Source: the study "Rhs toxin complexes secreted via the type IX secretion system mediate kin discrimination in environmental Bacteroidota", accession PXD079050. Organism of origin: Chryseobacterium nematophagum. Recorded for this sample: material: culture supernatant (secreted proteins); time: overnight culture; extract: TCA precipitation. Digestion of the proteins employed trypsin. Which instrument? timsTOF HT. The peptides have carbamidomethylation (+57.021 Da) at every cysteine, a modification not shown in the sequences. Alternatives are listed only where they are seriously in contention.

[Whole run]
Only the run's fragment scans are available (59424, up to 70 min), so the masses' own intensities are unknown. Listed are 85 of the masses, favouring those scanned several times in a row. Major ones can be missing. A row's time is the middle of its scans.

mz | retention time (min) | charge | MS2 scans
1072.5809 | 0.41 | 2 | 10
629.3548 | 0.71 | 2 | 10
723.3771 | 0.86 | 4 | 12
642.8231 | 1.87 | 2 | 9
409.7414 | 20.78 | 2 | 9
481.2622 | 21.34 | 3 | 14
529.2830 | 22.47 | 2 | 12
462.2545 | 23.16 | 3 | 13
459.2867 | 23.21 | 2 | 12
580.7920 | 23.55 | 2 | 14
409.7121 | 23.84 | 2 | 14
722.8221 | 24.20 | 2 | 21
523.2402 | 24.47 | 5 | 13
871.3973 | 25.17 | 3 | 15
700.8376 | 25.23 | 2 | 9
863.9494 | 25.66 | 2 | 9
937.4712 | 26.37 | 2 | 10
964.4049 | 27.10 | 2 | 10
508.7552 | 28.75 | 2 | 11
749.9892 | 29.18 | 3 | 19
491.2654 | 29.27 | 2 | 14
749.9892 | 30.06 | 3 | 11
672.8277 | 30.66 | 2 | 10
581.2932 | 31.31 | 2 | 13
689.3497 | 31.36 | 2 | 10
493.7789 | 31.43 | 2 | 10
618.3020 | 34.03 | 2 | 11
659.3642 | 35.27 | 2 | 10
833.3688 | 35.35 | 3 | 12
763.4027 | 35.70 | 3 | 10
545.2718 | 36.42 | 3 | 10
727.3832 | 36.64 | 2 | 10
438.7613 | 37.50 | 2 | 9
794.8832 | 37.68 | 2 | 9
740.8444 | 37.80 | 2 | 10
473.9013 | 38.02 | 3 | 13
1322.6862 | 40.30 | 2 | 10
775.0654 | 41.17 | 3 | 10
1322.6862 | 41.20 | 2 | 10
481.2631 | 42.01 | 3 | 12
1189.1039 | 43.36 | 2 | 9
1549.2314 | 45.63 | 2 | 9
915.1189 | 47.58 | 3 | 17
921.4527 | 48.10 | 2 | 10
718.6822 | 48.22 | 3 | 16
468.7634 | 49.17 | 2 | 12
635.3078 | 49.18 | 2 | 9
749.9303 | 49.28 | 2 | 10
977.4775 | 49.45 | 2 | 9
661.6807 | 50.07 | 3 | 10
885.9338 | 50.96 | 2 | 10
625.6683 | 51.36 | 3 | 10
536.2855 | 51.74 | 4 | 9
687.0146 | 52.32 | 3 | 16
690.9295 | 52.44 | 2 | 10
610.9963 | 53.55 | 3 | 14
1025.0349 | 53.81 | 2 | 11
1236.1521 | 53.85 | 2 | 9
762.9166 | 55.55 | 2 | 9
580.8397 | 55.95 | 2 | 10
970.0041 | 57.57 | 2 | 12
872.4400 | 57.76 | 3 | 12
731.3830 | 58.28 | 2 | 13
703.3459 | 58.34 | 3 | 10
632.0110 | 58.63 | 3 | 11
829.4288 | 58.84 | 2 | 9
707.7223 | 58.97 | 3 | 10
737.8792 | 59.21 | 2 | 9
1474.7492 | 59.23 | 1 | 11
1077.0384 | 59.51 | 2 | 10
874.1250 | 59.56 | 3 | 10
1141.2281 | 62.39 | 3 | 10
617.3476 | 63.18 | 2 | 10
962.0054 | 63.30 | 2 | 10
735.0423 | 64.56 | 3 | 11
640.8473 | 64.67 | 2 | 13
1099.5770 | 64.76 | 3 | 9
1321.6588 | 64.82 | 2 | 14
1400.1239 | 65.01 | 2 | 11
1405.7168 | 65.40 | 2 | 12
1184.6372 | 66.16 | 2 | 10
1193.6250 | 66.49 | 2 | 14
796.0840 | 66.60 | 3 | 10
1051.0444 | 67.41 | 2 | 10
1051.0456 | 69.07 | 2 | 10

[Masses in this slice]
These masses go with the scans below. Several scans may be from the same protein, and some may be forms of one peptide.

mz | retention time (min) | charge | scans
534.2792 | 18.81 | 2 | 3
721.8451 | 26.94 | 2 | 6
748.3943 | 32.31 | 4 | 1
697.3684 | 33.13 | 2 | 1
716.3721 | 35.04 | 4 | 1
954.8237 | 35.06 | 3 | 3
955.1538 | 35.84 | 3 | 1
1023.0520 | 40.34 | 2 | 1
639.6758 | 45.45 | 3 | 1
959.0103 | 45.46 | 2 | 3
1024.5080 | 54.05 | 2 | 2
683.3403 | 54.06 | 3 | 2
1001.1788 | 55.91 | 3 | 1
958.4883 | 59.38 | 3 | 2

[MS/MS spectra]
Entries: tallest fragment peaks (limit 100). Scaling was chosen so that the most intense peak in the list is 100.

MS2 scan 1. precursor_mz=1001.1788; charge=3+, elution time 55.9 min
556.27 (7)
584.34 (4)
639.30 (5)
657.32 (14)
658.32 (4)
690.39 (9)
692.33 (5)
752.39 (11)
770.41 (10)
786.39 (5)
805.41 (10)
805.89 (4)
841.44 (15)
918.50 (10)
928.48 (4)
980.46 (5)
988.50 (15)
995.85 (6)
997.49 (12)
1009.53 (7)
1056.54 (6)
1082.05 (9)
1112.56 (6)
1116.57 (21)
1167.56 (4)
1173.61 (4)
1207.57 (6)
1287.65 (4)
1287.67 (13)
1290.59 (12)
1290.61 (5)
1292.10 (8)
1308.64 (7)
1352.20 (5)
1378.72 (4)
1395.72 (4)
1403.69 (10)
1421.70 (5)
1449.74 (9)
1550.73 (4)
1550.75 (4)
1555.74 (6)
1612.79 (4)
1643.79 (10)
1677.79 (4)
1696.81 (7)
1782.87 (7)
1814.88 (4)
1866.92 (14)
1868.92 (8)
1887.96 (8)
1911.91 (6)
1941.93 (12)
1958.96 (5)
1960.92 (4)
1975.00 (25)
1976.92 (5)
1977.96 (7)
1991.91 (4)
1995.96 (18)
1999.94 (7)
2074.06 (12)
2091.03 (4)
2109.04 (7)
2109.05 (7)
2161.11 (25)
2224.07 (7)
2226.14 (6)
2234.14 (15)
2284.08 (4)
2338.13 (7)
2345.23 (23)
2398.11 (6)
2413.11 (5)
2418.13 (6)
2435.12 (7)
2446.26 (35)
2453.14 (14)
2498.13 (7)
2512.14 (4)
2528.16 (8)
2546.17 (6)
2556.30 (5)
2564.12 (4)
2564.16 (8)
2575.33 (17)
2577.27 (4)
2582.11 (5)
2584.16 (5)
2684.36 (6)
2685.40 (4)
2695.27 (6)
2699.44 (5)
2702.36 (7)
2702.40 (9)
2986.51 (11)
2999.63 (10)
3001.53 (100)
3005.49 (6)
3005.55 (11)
Matched peaks: y(17) at 1887.96; y(18) +S at 1975.00; y(19) +V at 2074.06; y(20) +S at 2161.11; y(21)++ +A at 1116.57; y(22) +L at 2345.23; y(23) +T at 2446.26; y(24)++ +Q at 1287.67; y(25) +Q at 2702.36; b(5) at 556.27; b(6) +T at 657.32; b(7) +L at 770.41; b(8) +A at 841.44; b(9) +S at 928.48; b(21) at 2226.14; y(24)-H2O at 2556.30; y(25)-H2O at 2684.36; y(25)-NH3 at 2685.40; b(6)-H2O at 639.30; b(7)-H2O at 752.39; b(10)-H2O at 1009.53; b(19)-NH3 at 1958.96; parent at 3001.53
Top hit: DALQQTLASVSFSNPIAMTHLAETAEKK
Confidence: strong
From: Uncharacterized protein (D1632_04940, A0A3M7LCN5)

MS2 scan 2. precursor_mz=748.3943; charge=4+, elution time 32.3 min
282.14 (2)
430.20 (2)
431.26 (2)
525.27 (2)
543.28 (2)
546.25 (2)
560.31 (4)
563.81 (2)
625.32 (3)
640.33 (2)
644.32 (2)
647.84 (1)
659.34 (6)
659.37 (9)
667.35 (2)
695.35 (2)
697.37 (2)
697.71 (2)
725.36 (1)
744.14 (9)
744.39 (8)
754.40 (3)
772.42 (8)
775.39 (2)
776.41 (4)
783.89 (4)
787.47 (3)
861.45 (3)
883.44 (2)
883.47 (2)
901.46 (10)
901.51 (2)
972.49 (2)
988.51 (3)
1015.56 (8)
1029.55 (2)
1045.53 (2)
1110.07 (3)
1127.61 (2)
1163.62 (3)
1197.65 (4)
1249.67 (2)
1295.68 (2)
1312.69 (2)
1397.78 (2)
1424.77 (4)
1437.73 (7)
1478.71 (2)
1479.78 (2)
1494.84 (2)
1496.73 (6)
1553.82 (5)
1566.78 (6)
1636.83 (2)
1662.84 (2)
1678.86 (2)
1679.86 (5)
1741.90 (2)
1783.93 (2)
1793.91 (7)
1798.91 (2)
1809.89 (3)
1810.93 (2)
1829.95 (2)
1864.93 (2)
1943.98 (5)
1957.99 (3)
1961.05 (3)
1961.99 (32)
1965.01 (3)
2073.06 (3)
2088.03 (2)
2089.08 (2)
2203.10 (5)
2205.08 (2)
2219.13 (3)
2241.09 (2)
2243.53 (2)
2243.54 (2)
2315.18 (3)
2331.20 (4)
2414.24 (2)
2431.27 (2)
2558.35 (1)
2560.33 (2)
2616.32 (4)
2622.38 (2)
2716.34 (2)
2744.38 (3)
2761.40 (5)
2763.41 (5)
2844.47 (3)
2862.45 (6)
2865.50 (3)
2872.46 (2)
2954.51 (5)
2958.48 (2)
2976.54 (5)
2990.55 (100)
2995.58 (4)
Matched peaks: y(4) at 431.26; y(5) +E at 560.31; y(6) +V at 659.37; y(7) +K at 787.47; y(8) +N at 901.51; y(9) +N at 1015.56; y(11) +SF at 1249.67; y(13) +TS at 1437.73; y(14) +E at 1566.78; y(14)++ at 783.89; y(15) +I at 1679.86; y(16) +N at 1793.91; y(17) +A at 1864.93; y(18) +P at 1961.99; y(19)+++ +K at 697.37; y(20) +E at 2219.13; y(20)++ at 1110.07; y(25) at 2761.40; y(26) +T at 2862.45; b(5) at 546.25; b(6) +I at 659.34; b(7) +L at 772.42; b(8) +E at 901.46; b(9) +K at 1029.55; b(10)++ +P at 563.81; b(11) +A at 1197.65; b(13) +NI at 1424.77; b(14) +E at 1553.82; b(16) +TS at 1741.90; b(18)++ +SF at 988.51; b(19)++ +N at 1045.53; b(22) +NKV at 2431.27; b(23) +E at 2560.33; b(25) +GV at 2716.34; b(26) +Q at 2844.47; y(5)-NH3 at 543.28; y(14)-NH3++ at 775.39; y(15)-NH3 at 1662.84; y(18)-H2O at 1943.98; y(18)-H2O++ at 972.49; y(19)-NH3 at 2073.06; y(25)-NH3 at 2744.38; b(7)-H2O at 754.40; b(8)-H2O at 883.44; b(12)-NH3++ at 647.84; b(15)-H2O at 1636.83; b(17)-H2O at 1810.93; b(18)-H2O at 1957.99; b(21)-NH3 at 2315.18; b(22)-NH3 at 2414.24; parent-NH3++++ at 744.14; parent at 2990.55; internal SDNI at 430.20; internal PANIE at 525.27; y(19)+++ iso1 at 697.71; parent-NH3++++ iso1 at 744.39
Top hit: KTSDNILEKPANIETSSFNNKVEGVQK
Confidence: very strong
From: Uncharacterized protein (D1632_04940, A0A3M7LCN5)

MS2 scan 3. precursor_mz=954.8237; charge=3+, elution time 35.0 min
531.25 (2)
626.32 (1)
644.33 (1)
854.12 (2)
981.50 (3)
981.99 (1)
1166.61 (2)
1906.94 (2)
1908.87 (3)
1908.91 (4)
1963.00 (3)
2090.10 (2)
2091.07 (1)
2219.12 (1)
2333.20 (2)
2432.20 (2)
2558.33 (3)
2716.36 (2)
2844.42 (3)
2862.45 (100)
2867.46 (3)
Relative to scan 2, this peptide measures about 128.10 Da lighter. Shared peaks include that scan's y(20). Moved by the same mass: that scan's b(6) to 531.25 (b(5) here), b(7) to 644.33 (b(6) here), b(23) to 2432.20 (b(22) here), b(26) to 2716.36 (b(25) here).
Matched peaks: y(18)++ at 981.50; y(19) +K at 2090.10; y(20) +E at 2219.12; y(21)++ +L at 1166.61; b(5) at 531.25; b(6) +L at 644.33; b(22) at 2432.20; b(25) +GVQ at 2716.36; b(6)-H2O at 626.32; parent at 2862.45
Top hit: TSDNILEKPANIETSSFNNKVEGVQK
Confidence: weak
From: Uncharacterized protein (D1632_04940, A0A3M7LCN5), if the peptide is right

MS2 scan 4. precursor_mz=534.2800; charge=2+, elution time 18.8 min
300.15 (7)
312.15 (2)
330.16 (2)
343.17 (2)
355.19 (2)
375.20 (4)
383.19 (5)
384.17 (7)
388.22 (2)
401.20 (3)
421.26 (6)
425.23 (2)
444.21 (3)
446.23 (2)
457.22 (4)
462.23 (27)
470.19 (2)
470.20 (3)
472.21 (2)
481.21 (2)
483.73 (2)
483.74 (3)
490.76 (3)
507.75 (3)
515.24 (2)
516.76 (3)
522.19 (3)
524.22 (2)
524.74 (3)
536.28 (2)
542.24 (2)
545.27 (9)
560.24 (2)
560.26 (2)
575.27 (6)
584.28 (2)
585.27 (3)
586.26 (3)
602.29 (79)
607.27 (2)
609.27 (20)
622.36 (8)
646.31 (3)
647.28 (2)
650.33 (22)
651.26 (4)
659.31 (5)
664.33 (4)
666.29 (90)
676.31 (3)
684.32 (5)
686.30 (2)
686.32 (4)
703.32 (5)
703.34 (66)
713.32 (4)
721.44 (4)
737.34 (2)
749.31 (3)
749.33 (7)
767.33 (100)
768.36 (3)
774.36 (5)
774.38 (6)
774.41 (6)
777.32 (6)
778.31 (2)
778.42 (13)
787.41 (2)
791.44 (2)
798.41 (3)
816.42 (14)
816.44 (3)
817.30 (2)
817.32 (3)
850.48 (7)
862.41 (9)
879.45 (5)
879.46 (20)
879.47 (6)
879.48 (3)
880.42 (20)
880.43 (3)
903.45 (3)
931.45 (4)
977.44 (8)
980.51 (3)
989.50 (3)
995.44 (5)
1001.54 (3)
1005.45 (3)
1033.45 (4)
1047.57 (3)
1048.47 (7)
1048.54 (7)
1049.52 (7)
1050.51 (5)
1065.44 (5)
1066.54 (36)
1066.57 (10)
Matched peaks: y(3) +VFR at 421.26; y(4) +D at 536.28; y(5) +N at 650.33; y(6) +K at 778.42; y(7) +T at 879.47; y(8) +T at 980.51; y(8)++ at 490.76; b(4)-NH3 at 401.20; b(5)-NH3 at 515.24
Top hit: STTKNDVFR
Confidence: strong
From: Uncharacterized protein (D1632_04940, A0A3M7LCN5)

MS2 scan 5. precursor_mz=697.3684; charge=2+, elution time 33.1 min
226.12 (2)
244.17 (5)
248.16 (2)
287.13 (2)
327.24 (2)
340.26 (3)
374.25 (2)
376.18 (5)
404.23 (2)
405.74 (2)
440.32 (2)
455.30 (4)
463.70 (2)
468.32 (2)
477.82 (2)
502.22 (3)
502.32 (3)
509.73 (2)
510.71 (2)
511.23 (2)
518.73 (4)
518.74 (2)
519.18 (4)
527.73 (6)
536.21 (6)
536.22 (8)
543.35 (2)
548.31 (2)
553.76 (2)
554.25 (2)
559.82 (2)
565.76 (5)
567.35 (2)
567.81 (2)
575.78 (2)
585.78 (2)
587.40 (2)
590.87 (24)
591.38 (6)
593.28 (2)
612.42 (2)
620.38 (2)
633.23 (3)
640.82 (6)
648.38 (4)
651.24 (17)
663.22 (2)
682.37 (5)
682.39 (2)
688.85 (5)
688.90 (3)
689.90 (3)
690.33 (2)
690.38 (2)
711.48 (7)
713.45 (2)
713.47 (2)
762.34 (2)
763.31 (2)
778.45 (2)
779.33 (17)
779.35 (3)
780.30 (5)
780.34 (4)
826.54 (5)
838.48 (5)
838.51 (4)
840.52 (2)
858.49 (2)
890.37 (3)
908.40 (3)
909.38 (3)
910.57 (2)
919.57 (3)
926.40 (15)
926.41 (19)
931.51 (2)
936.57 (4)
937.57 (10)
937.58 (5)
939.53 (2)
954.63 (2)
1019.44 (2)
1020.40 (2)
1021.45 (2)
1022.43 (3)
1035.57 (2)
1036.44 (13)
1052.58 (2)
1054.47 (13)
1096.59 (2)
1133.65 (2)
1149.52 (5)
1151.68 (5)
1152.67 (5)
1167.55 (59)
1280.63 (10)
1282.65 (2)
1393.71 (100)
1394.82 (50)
Matched peaks: y(3) +NDK at 376.18; y(4) +C at 536.21; y(5) +D at 651.24; y(6) +K at 779.33; y(7) +F at 926.40; y(7)++ at 463.70; y(8) +Q at 1054.47; y(8)++ at 527.73; y(9) +L at 1167.55; y(10) +L at 1280.63; y(10)++ at 640.82; b(3) +LLL at 340.26; b(4) +Q at 468.32; y(4)-NH3 at 519.18; y(5)-H2O at 633.23; y(7)-H2O at 908.40; y(7)-NH3 at 909.38; y(8)-H2O at 1036.44; y(8)-H2O++ at 518.73; y(9)-H2O at 1149.52; a(4) at 440.32; parent-NH3++ at 688.85; parent at 1393.71
Top hit: LLLQFKDCNDK
Confidence: very strong
From: Uncharacterized protein (D1632_04940, A0A3M7LCN5)

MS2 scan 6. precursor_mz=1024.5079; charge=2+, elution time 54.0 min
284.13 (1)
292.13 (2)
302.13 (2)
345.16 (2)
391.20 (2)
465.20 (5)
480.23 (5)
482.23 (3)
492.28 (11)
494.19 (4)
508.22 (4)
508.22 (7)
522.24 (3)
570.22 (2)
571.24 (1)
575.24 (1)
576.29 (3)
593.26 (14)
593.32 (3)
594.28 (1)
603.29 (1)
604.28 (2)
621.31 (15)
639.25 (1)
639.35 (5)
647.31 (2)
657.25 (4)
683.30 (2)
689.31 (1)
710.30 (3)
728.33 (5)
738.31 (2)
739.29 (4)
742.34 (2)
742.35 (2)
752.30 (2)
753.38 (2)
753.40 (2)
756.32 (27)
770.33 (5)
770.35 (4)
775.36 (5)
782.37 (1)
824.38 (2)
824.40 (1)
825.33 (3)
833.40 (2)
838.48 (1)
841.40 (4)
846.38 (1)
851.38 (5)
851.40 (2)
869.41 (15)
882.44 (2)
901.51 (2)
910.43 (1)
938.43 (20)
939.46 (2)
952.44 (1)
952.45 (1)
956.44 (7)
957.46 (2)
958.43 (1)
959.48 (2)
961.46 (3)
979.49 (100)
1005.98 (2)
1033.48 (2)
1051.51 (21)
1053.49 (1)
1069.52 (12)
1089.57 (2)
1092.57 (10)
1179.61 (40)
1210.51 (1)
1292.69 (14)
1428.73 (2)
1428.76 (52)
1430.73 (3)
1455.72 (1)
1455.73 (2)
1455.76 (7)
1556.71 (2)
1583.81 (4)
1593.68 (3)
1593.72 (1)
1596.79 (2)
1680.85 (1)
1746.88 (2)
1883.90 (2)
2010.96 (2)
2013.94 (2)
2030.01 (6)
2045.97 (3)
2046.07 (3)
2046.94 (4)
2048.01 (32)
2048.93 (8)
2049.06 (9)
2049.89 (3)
Matched peaks: y(4) at 492.28; y(5) +F at 639.35; y(6) +N at 753.40; y(7) +E at 882.44; y(8) +P at 979.49; y(9) +I at 1092.57; y(10) +S at 1179.61; y(11) +I at 1292.69; y(12) +Y at 1455.76; y(13) +Q at 1583.81; y(14) +Y at 1746.88; b(3) +VSD at 302.13; b(4) +Y at 465.20; b(5) +Q at 593.26; b(6) +Y at 756.32; b(7) +I at 869.41; b(8) +S at 956.44; b(9) +I at 1069.52; b(13) at 1556.71; b(3)-H2O at 284.13; b(5)-H2O at 575.24; b(6)-H2O at 738.31; b(6)-NH3 at 739.29; b(7)-H2O at 851.40; b(8)-H2O at 938.43; b(9)-H2O at 1051.51; b(16)-H2O at 1883.90; a(6) at 728.33; parent at 2048.01; internal SDYQ at 494.19; internal DYQY at 570.22
Top hit: VSDYQYISIPENFPTFK
Confidence: very strong
From: Uncharacterized protein (D1632_04940, A0A3M7LCN5)
Probable co-eluting peptide: MVNYIPIEGMVSQNVLNK, charge 2, m/z 1025.02; its peaks: b(3) at 345.16; b(4) at 508.22; b(5) at 621.31; y(8) at 901.51; y(10) at 1089.57; y(13) at 1428.76

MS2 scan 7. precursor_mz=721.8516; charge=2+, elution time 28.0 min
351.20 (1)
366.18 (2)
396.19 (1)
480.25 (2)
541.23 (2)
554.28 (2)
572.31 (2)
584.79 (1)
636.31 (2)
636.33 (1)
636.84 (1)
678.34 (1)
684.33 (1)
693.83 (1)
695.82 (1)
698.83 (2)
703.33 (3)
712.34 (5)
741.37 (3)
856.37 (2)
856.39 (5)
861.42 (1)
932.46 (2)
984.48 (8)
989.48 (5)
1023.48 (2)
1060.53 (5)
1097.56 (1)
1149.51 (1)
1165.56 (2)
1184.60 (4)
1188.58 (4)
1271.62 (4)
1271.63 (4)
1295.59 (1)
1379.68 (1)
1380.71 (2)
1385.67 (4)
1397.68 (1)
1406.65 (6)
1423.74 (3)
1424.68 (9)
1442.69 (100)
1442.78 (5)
Matched peaks: y(3) +GFK at 351.20; y(4) +E at 480.25; y(6) +FN at 741.37; y(7) +D at 856.39; y(8) +K at 984.48; y(9) +I at 1097.56; y(10) +S at 1184.60; y(11) +S at 1271.62; y(11)++ at 636.31; y(12) +N at 1385.67; b(11) at 1149.51; b(7)-H2O at 684.33; parent at 1442.69
Top hit: GNSSIKDFNEGFK
Confidence: very strong
From: Uncharacterized protein (D1632_04940, A0A3M7LCN5)

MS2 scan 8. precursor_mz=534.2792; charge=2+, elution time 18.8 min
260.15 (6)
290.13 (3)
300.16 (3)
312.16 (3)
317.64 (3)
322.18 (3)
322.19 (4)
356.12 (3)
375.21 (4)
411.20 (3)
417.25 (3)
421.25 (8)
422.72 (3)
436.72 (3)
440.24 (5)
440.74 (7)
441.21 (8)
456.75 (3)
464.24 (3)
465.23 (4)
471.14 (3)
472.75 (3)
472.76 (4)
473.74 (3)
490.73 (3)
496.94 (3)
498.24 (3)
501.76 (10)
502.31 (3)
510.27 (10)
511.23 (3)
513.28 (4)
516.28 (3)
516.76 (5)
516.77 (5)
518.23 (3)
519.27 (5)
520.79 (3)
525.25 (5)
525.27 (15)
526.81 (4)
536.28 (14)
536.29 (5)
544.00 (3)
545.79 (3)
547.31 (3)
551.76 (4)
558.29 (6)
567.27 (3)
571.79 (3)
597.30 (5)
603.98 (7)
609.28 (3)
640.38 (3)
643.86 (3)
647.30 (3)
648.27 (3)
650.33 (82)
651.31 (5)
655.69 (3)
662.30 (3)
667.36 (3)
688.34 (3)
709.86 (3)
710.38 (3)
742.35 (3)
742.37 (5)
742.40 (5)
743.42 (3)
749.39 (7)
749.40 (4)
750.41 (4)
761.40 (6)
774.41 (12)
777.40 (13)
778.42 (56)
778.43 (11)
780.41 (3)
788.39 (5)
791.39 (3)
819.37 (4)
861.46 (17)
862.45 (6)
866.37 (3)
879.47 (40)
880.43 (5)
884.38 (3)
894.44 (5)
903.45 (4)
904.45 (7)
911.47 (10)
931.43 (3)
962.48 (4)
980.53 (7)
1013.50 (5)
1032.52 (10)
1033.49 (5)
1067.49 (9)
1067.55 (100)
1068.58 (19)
The same precursor as scan 4 and at about the same time. Recurring here: scan 4's y(3), y(4), y(5), y(6), y(7) and y(8).
Matched peaks: y(2) +FR at 322.19; y(3) +V at 421.25; y(4) +D at 536.28; y(5) +N at 650.33; y(6) +K at 778.42; y(7) +T at 879.47; y(7)++ at 440.24; y(8) +T at 980.53; b(3) +STT at 290.13; b(6) +KND at 647.30; y(6)-NH3 at 761.40; y(7)-H2O at 861.46; y(7)-NH3 at 862.45; parent-H2O++ at 525.27; parent at 1067.55
Top hit: STTKNDVFR
Confidence: very strong
From: Uncharacterized protein (D1632_04940, A0A3M7LCN5)

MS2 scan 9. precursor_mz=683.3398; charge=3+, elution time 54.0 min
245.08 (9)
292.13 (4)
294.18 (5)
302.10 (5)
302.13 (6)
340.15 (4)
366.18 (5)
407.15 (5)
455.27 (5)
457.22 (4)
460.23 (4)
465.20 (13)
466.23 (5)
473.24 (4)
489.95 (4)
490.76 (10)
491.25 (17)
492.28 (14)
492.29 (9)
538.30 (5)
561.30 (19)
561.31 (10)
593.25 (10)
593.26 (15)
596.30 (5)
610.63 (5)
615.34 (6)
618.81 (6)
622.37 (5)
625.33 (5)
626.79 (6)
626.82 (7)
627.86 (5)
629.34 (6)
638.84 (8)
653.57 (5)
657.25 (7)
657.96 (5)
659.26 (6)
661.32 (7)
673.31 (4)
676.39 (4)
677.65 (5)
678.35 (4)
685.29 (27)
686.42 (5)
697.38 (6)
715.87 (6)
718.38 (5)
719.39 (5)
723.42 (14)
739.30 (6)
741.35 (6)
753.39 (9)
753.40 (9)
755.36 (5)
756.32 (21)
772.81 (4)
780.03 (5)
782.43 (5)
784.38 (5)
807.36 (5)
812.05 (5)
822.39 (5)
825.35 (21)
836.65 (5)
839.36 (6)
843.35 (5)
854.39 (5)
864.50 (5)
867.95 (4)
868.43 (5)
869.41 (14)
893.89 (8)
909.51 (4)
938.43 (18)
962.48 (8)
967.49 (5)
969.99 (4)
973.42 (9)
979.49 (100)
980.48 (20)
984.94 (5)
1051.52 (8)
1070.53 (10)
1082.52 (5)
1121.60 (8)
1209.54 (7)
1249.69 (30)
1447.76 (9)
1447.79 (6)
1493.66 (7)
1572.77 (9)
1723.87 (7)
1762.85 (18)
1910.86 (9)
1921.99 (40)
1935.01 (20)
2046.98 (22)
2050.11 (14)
The same neutral mass as scan 6, in a different charge state and at about the same time. Shared peaks include that scan's b(3), b(4), b(5), b(6), b(7), y(4), y(6) and y(8).
Matched peaks: y(2) +FK at 294.18; y(4) +PT at 492.28; y(6) +NF at 753.39; y(8) +PE at 979.49; b(3) +VSD at 302.13; b(4) +Y at 465.20; b(5) +Q at 593.25; b(6) +Y at 756.32; b(7) +I at 869.41; y(8)-NH3 at 962.48; y(12)-H2O++ at 719.39; b(6)-NH3 at 739.30; b(8)-H2O at 938.43; b(9)-H2O at 1051.52; internal DYQ at 407.15
Top hit: VSDYQYISIPENFPTFK
Confidence: very strong
From: Uncharacterized protein (D1632_04940, A0A3M7LCN5)

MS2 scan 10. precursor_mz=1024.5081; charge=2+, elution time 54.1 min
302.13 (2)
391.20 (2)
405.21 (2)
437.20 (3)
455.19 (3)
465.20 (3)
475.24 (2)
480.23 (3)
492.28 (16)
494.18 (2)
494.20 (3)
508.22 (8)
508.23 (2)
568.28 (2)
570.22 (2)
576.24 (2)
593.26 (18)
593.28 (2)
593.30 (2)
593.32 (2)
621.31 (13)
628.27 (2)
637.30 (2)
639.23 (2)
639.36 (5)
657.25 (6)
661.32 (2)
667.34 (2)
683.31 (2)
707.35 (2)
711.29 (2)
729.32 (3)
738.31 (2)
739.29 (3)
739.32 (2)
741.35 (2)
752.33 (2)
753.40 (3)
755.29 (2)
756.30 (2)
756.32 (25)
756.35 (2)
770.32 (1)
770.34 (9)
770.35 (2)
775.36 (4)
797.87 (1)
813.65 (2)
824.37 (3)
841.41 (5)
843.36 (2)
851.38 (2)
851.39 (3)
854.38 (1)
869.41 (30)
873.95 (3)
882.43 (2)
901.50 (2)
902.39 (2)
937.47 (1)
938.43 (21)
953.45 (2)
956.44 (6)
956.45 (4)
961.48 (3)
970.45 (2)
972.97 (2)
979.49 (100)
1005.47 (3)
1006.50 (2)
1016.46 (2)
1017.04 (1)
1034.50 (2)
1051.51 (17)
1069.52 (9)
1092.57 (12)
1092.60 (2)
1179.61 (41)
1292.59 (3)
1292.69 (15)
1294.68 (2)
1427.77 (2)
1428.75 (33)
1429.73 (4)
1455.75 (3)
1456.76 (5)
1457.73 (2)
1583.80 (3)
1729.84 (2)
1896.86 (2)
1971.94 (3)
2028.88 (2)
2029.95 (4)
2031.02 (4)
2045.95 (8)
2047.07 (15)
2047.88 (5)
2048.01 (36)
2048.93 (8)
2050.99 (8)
The same precursor as scan 6 and at about the same time. The peaks in common include that scan's y(6), y(7), y(8), y(9), y(10), y(11), y(12) and y(13).
Matched peaks: y(4) at 492.28; y(5) +F at 639.36; y(6) +N at 753.40; y(7) +E at 882.43; y(8) +P at 979.49; y(9) +I at 1092.57; y(10) +S at 1179.61; y(11) +I at 1292.69; y(12) +Y at 1455.75; y(13) +Q at 1583.80; y(14)++ +Y at 873.95; b(3) +VSD at 302.13; b(4) +Y at 465.20; b(5) +Q at 593.26; b(6) +Y at 756.32; b(7) +I at 869.41; b(8) +S at 956.44; b(9) +I at 1069.52; y(8)-H2O at 961.48; y(14)-NH3 at 1729.84; b(5)-NH3 at 576.24; b(6)-H2O at 738.31; b(6)-NH3 at 739.29; b(7)-H2O at 851.39; b(8)-H2O at 938.43; b(9)-H2O at 1051.51; a(4) at 437.20; a(7) at 841.41; parent at 2048.01; internal QYI at 405.21; internal YQY at 455.19; internal YQYI at 568.28; y(12) iso1 at 1456.76
Top hit: VSDYQYISIPENFPTFK
Confidence: very strong
From: Uncharacterized protein (D1632_04940, A0A3M7LCN5)

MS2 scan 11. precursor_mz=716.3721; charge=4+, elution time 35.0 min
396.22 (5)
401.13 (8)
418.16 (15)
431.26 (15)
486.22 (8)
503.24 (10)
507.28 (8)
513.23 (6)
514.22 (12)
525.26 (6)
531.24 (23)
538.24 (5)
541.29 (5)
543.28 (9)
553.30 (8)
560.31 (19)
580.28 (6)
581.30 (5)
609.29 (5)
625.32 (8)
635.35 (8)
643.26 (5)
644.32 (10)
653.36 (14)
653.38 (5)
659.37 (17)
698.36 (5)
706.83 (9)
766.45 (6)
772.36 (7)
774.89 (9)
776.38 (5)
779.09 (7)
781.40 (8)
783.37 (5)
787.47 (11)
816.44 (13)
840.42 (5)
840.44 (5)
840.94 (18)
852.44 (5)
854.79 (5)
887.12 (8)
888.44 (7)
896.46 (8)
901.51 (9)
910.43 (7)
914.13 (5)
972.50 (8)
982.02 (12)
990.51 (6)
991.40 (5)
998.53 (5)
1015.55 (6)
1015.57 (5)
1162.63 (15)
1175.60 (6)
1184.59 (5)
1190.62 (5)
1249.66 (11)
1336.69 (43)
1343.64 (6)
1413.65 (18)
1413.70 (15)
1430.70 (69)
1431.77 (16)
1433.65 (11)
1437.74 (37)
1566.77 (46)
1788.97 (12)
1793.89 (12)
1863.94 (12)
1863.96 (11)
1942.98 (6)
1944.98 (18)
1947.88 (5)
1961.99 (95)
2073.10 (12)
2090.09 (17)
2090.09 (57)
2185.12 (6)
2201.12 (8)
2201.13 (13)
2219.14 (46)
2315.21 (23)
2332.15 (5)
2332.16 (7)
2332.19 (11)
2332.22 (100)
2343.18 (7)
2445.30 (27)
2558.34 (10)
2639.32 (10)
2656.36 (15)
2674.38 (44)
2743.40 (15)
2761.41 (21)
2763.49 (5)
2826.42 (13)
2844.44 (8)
Compared with scan 2, the neutral mass is about 128.09 Da lighter. Recurring here: scan 2's y(9), y(11), y(13), y(14), y(16), y(18), y(20) and y(25). Shifted by that mass: scan 2's b(5) to 418.16 (b(4) here), b(6) to 531.24 (b(5) here), b(7) to 644.32 (b(6) here).
Matched peaks: y(4) at 431.26; y(5) +E at 560.31; y(6) +V at 659.37; y(7) +K at 787.47; y(8) +N at 901.51; y(9) +N at 1015.55; y(10) +F at 1162.63; y(11) +S at 1249.66; y(12) +S at 1336.69; y(13) +T at 1437.74; y(14) +E at 1566.77; y(15)++ +I at 840.42; y(16) +N at 1793.89; y(18) +PA at 1961.99; y(19) +K at 2090.09; y(20) +E at 2219.14; y(21) +L at 2332.22; y(22) +I at 2445.30; y(24) +DN at 2674.38; y(25) +S at 2761.41; b(4) at 418.16; b(5) +I at 531.24; b(6) +L at 644.32; b(9) +EKP at 998.53; y(5)-NH3 at 543.28; y(14)-H2O++ at 774.89; y(16)-H2O++ at 888.44; y(18)-NH3 at 1944.98; y(18)-H2O++ at 972.50; y(20)-H2O at 2201.12; y(21)-NH3 at 2315.21; y(24)-H2O at 2656.36; y(25)-H2O at 2743.40; b(4)-NH3 at 401.13; b(5)-H2O at 513.23; b(5)-NH3 at 514.22; a(5) at 503.24; internal PANIE at 525.26
Top hit: TSDNILEKPANIETSSFNNKVEGVQK
Confidence: very strong
From: Uncharacterized protein (D1632_04940, A0A3M7LCN5)

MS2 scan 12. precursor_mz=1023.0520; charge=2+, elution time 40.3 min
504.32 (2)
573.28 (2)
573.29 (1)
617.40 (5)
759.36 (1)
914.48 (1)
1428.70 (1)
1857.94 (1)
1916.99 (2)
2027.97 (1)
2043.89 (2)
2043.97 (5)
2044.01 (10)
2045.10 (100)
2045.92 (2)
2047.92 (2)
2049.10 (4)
Matched peaks: y(5) at 573.28; y(6) +W at 759.36; y(12) at 1428.70; y(16) at 1916.99; b(4) at 504.32; b(5) +L at 617.40; b(15)++ at 914.48; parent at 2045.10
Top hit: KYIVLPSDKLEWPEEAK
Confidence: strong
From: Uncharacterized protein (D1632_04940, A0A3M7LCN5)

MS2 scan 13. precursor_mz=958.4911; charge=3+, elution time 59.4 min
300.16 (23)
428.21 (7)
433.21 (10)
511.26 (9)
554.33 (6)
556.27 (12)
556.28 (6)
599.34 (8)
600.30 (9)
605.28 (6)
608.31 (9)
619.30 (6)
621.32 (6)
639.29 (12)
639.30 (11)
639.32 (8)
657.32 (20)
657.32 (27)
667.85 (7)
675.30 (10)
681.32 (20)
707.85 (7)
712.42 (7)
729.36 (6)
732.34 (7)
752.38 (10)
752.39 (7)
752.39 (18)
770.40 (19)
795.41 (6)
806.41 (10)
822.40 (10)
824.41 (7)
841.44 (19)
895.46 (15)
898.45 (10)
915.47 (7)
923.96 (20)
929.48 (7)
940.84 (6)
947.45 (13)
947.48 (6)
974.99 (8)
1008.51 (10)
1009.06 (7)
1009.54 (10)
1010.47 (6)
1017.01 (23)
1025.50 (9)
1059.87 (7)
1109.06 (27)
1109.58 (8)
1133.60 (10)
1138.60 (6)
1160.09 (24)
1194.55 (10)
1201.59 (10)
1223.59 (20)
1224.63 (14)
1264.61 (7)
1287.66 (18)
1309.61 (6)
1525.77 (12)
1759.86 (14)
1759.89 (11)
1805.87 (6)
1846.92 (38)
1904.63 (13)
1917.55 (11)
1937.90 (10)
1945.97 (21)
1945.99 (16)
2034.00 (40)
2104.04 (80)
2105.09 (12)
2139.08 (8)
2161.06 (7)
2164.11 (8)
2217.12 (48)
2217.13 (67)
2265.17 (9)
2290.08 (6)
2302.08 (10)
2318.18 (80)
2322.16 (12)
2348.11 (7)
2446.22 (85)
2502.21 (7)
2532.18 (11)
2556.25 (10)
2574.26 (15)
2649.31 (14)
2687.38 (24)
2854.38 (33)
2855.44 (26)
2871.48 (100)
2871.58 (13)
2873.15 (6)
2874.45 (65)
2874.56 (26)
Compared with scan 1, the neutral mass is about 128.06 Da lighter. Shared peaks include that scan's b(5), b(6), b(7) and b(8). Moved by the same mass: scan 1's y(17) to 1759.86 (y(16) here), y(18) to 1846.92 (y(17) here), y(19) to 1945.97 (y(18) here), y(22) to 2217.12 (y(21) here), y(23) to 2318.18 (y(22) here).
Matched peaks: y(8) at 898.45; y(11) +AMT at 1201.59; y(14) +NPI at 1525.77; y(16) +FS at 1759.86; y(17) +S at 1846.92; y(17)++ at 923.96; y(18) +V at 1945.97; y(19)++ +S at 1017.01; y(20) +A at 2104.04; y(21) +L at 2217.12; y(21)++ at 1109.06; y(22) +T at 2318.18; y(23) +Q at 2446.22; y(24) +Q at 2574.26; y(24)++ at 1287.66; y(25) +L at 2687.38; b(3) +DAL at 300.16; b(4) +Q at 428.21; b(5) +Q at 556.27; b(6) +T at 657.32; b(7) +L at 770.40; b(8) +A at 841.44; y(24)-H2O at 2556.25; b(6)-H2O at 639.30; b(7)-H2O at 752.39; b(8)-NH3 at 824.41; b(10)-H2O at 1009.54
Top hit: DALQQTLASVSFSNPIAMTHLAETAEK
Confidence: very strong
From: Uncharacterized protein (D1632_04940, A0A3M7LCN5)

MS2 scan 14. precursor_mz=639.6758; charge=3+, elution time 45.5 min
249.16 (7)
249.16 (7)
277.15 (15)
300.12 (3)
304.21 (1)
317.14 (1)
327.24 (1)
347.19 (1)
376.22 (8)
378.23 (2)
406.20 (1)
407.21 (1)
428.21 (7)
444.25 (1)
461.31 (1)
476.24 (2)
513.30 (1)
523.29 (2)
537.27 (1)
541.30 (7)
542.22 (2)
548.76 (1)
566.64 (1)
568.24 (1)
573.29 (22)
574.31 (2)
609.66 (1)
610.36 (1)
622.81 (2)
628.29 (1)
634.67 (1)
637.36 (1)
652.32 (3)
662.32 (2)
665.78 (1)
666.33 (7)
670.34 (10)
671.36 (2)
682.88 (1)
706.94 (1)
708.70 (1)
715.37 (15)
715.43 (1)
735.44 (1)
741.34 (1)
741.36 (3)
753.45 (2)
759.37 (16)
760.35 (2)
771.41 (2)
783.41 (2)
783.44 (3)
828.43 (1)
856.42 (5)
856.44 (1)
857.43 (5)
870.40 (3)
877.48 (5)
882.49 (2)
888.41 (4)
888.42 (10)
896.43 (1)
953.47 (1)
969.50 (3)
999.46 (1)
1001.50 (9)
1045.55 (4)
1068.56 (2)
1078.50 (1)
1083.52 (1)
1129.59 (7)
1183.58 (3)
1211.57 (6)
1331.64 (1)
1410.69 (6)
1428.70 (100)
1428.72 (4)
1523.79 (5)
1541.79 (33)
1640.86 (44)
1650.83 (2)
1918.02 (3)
Compared with scan 12, the neutral mass is about 128.08 Da lighter. Shared peaks include scan 12's y(5), y(6) and y(12).
Matched peaks: y(3) +EAK at 347.19; y(4) +E at 476.24; y(5) +P at 573.29; y(6) +W at 759.37; y(7) +E at 888.41; y(8) +L at 1001.50; y(9) +K at 1129.59; y(10)++ +D at 622.81; y(11) +S at 1331.64; y(11)++ at 666.33; y(12) +P at 1428.70; y(13) +L at 1541.79; y(14) +V at 1640.86; y(15)++ +I at 877.48; b(2) +YI at 277.15; b(3) +V at 376.22; y(6)-H2O at 741.36; y(7)-H2O at 870.40; y(12)-H2O at 1410.69; y(13)-H2O at 1523.79; a(2) at 249.16; internal PSD at 300.12; internal PSDK at 428.21; internal SDKL at 444.25; internal PSDKL at 541.30; internal EWPE at 542.22; internal PSDKLE at 670.34
Top hit: YIVLPSDKLEWPEEAK
Confidence: very strong
From: Uncharacterized protein (D1632_04940, A0A3M7LCN5)

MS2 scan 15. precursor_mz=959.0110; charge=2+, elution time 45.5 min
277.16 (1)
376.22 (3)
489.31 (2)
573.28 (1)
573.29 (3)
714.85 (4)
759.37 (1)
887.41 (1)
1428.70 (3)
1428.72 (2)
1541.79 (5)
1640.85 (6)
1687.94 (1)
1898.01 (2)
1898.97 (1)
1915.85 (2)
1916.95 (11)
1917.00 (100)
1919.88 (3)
The same neutral mass as scan 14, in a different charge state and at about the same time. Recurring here: that scan's b(2), b(3), y(5), y(6), y(12), y(13) and y(14).
Matched peaks: y(5) at 573.29; y(6) +W at 759.37; y(12) at 1428.70; y(12)++ at 714.85; y(13) +L at 1541.79; y(14) +V at 1640.85; b(2) +YI at 277.16; b(3) +V at 376.22; b(4) +L at 489.31; parent at 1917.00
Top hit: YIVLPSDKLEWPEEAK
Confidence: strong
From: Uncharacterized protein (D1632_04940, A0A3M7LCN5)

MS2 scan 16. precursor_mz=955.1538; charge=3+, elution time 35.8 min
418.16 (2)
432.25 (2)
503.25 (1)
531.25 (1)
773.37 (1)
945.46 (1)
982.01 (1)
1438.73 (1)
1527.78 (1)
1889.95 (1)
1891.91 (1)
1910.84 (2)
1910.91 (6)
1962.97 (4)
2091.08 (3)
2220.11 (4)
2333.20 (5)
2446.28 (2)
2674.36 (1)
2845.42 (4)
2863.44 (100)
Against scan 11, the neutral mass is about 0.98 Da heavier. Recurring here: scan 11's b(4) and b(5). Moved by the same mass: scan 11's y(4) to 432.25, y(13) to 1438.73, y(18) to 1962.97, y(19) to 2091.08, y(20) to 2220.11.
Matched peaks: y(4) at 432.25; y(13) at 1438.73; y(18) at 1962.97; y(18)++ at 982.01; y(19) +K at 2091.08; y(20) +E at 2220.11; y(21) +L at 2333.20; y(22) +I at 2446.28; b(4) at 418.16; b(5) +I at 531.25; b(7) +LE at 773.37; a(5) at 503.25; parent at 2863.44
Top hit: TSDNILEKPANIETSSFNNKVEGVQ[Deamidated]K
Confidence: moderate
From: Uncharacterized protein (D1632_04940, A0A3M7LCN5), if the peptide is right

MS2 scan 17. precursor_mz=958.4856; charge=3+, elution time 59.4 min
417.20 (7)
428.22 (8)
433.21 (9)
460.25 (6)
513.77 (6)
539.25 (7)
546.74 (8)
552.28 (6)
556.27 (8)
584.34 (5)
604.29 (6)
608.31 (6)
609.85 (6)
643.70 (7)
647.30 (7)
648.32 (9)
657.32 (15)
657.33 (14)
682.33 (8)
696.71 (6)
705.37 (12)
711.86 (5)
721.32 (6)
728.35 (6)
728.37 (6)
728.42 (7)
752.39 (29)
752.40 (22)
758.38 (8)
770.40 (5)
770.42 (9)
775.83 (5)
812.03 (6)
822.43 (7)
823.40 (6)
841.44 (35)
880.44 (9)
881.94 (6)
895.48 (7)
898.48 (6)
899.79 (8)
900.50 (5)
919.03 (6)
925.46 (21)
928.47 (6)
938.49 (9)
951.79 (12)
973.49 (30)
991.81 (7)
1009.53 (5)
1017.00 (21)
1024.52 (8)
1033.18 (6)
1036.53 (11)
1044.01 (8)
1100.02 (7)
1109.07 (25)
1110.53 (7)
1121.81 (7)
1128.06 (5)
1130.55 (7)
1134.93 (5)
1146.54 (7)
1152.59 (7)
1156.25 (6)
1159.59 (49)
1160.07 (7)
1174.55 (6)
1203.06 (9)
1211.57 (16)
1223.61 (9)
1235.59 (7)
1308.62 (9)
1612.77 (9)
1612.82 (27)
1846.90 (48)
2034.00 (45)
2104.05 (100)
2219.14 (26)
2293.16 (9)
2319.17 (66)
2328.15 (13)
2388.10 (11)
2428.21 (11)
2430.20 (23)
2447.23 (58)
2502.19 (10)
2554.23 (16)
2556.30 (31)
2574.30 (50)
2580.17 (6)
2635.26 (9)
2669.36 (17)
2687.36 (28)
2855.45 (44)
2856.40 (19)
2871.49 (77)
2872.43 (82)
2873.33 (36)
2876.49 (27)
The same precursor as scan 13 and at about the same time. The peaks in common include that scan's b(7), b(8), y(17), y(19)++, y(20), y(21)++, y(24) and y(25).
Matched peaks: y(6) at 648.32; y(8) +HL at 898.48; y(10) +MT at 1130.55; y(15) at 1612.82; y(16)++ +F at 880.44; y(17) +S at 1846.90; y(18)++ +V at 973.49; y(19)++ +S at 1017.00; y(20) +A at 2104.05; y(21)++ +L at 1109.07; y(22)++ +T at 1159.59; y(23)++ +Q at 1223.61; y(24) +Q at 2574.30; y(25) +L at 2687.36; b(4) at 428.22; b(5) +Q at 556.27; b(6) +T at 657.32; b(7) +L at 770.40; b(8) +A at 841.44; b(9) +S at 928.47; y(20)-NH3++ at 1044.01; y(23)-H2O at 2428.21; y(24)-H2O at 2556.30; y(25)-H2O at 2669.36; b(5)-NH3 at 539.25; b(7)-H2O at 752.39; b(10)-H2O at 1009.53
Top hit: DALQQTLASVSFSNPIAMTHLAETAEK
Confidence: very strong
From: Uncharacterized protein (D1632_04940, A0A3M7LCN5)

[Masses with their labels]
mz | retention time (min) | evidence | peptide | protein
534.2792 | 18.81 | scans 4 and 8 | STTKNDVFR | Uncharacterized protein (A0A3M7LCN5)
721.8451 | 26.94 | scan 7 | GNSSIKDFNEGFK | Uncharacterized protein (A0A3M7LCN5)
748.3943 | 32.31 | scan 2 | KTSDNILEKPANIETSSFNNKVEGVQK | Uncharacterized protein (A0A3M7LCN5)
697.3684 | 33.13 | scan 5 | LLLQFKDCNDK | Uncharacterized protein (A0A3M7LCN5)
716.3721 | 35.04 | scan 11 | TSDNILEKPANIETSSFNNKVEGVQK | Uncharacterized protein (A0A3M7LCN5)
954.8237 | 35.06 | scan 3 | TSDNILEKPANIETSSFNNKVEGVQK (uncertain) | Uncharacterized protein (A0A3M7LCN5), if the peptide is right
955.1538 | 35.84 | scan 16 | TSDNILEKPANIETSSFNNKVEGVQ[Deamidated]K (uncertain) | Uncharacterized protein (A0A3M7LCN5), if the peptide is right
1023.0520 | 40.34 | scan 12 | KYIVLPSDKLEWPEEAK | Uncharacterized protein (A0A3M7LCN5)
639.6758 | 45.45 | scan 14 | YIVLPSDKLEWPEEAK | Uncharacterized protein (A0A3M7LCN5)
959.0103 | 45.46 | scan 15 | YIVLPSDKLEWPEEAK | Uncharacterized protein (A0A3M7LCN5)
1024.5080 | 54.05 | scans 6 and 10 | VSDYQYISIPENFPTFK | Uncharacterized protein (A0A3M7LCN5)
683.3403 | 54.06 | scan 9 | VSDYQYISIPENFPTFK | Uncharacterized protein (A0A3M7LCN5)
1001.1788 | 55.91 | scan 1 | DALQQTLASVSFSNPIAMTHLAETAEKK | Uncharacterized protein (A0A3M7LCN5)
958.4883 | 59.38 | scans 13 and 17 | DALQQTLASVSFSNPIAMTHLAETAEK | Uncharacterized protein (A0A3M7LCN5)

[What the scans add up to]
- Scans 1, 2, 4, 5, 6, 7, 8, 9, 10, 11, 12, 13, 14, 15 and 17: 10 peptides of Uncharacterized protein (D1632_04940, A0A3M7LCN5). These scans cover residues 21-37, 54-70, 92-102, 109-175 and 209-217 of its 254 residues. Scans 3 and 16 may belong here too.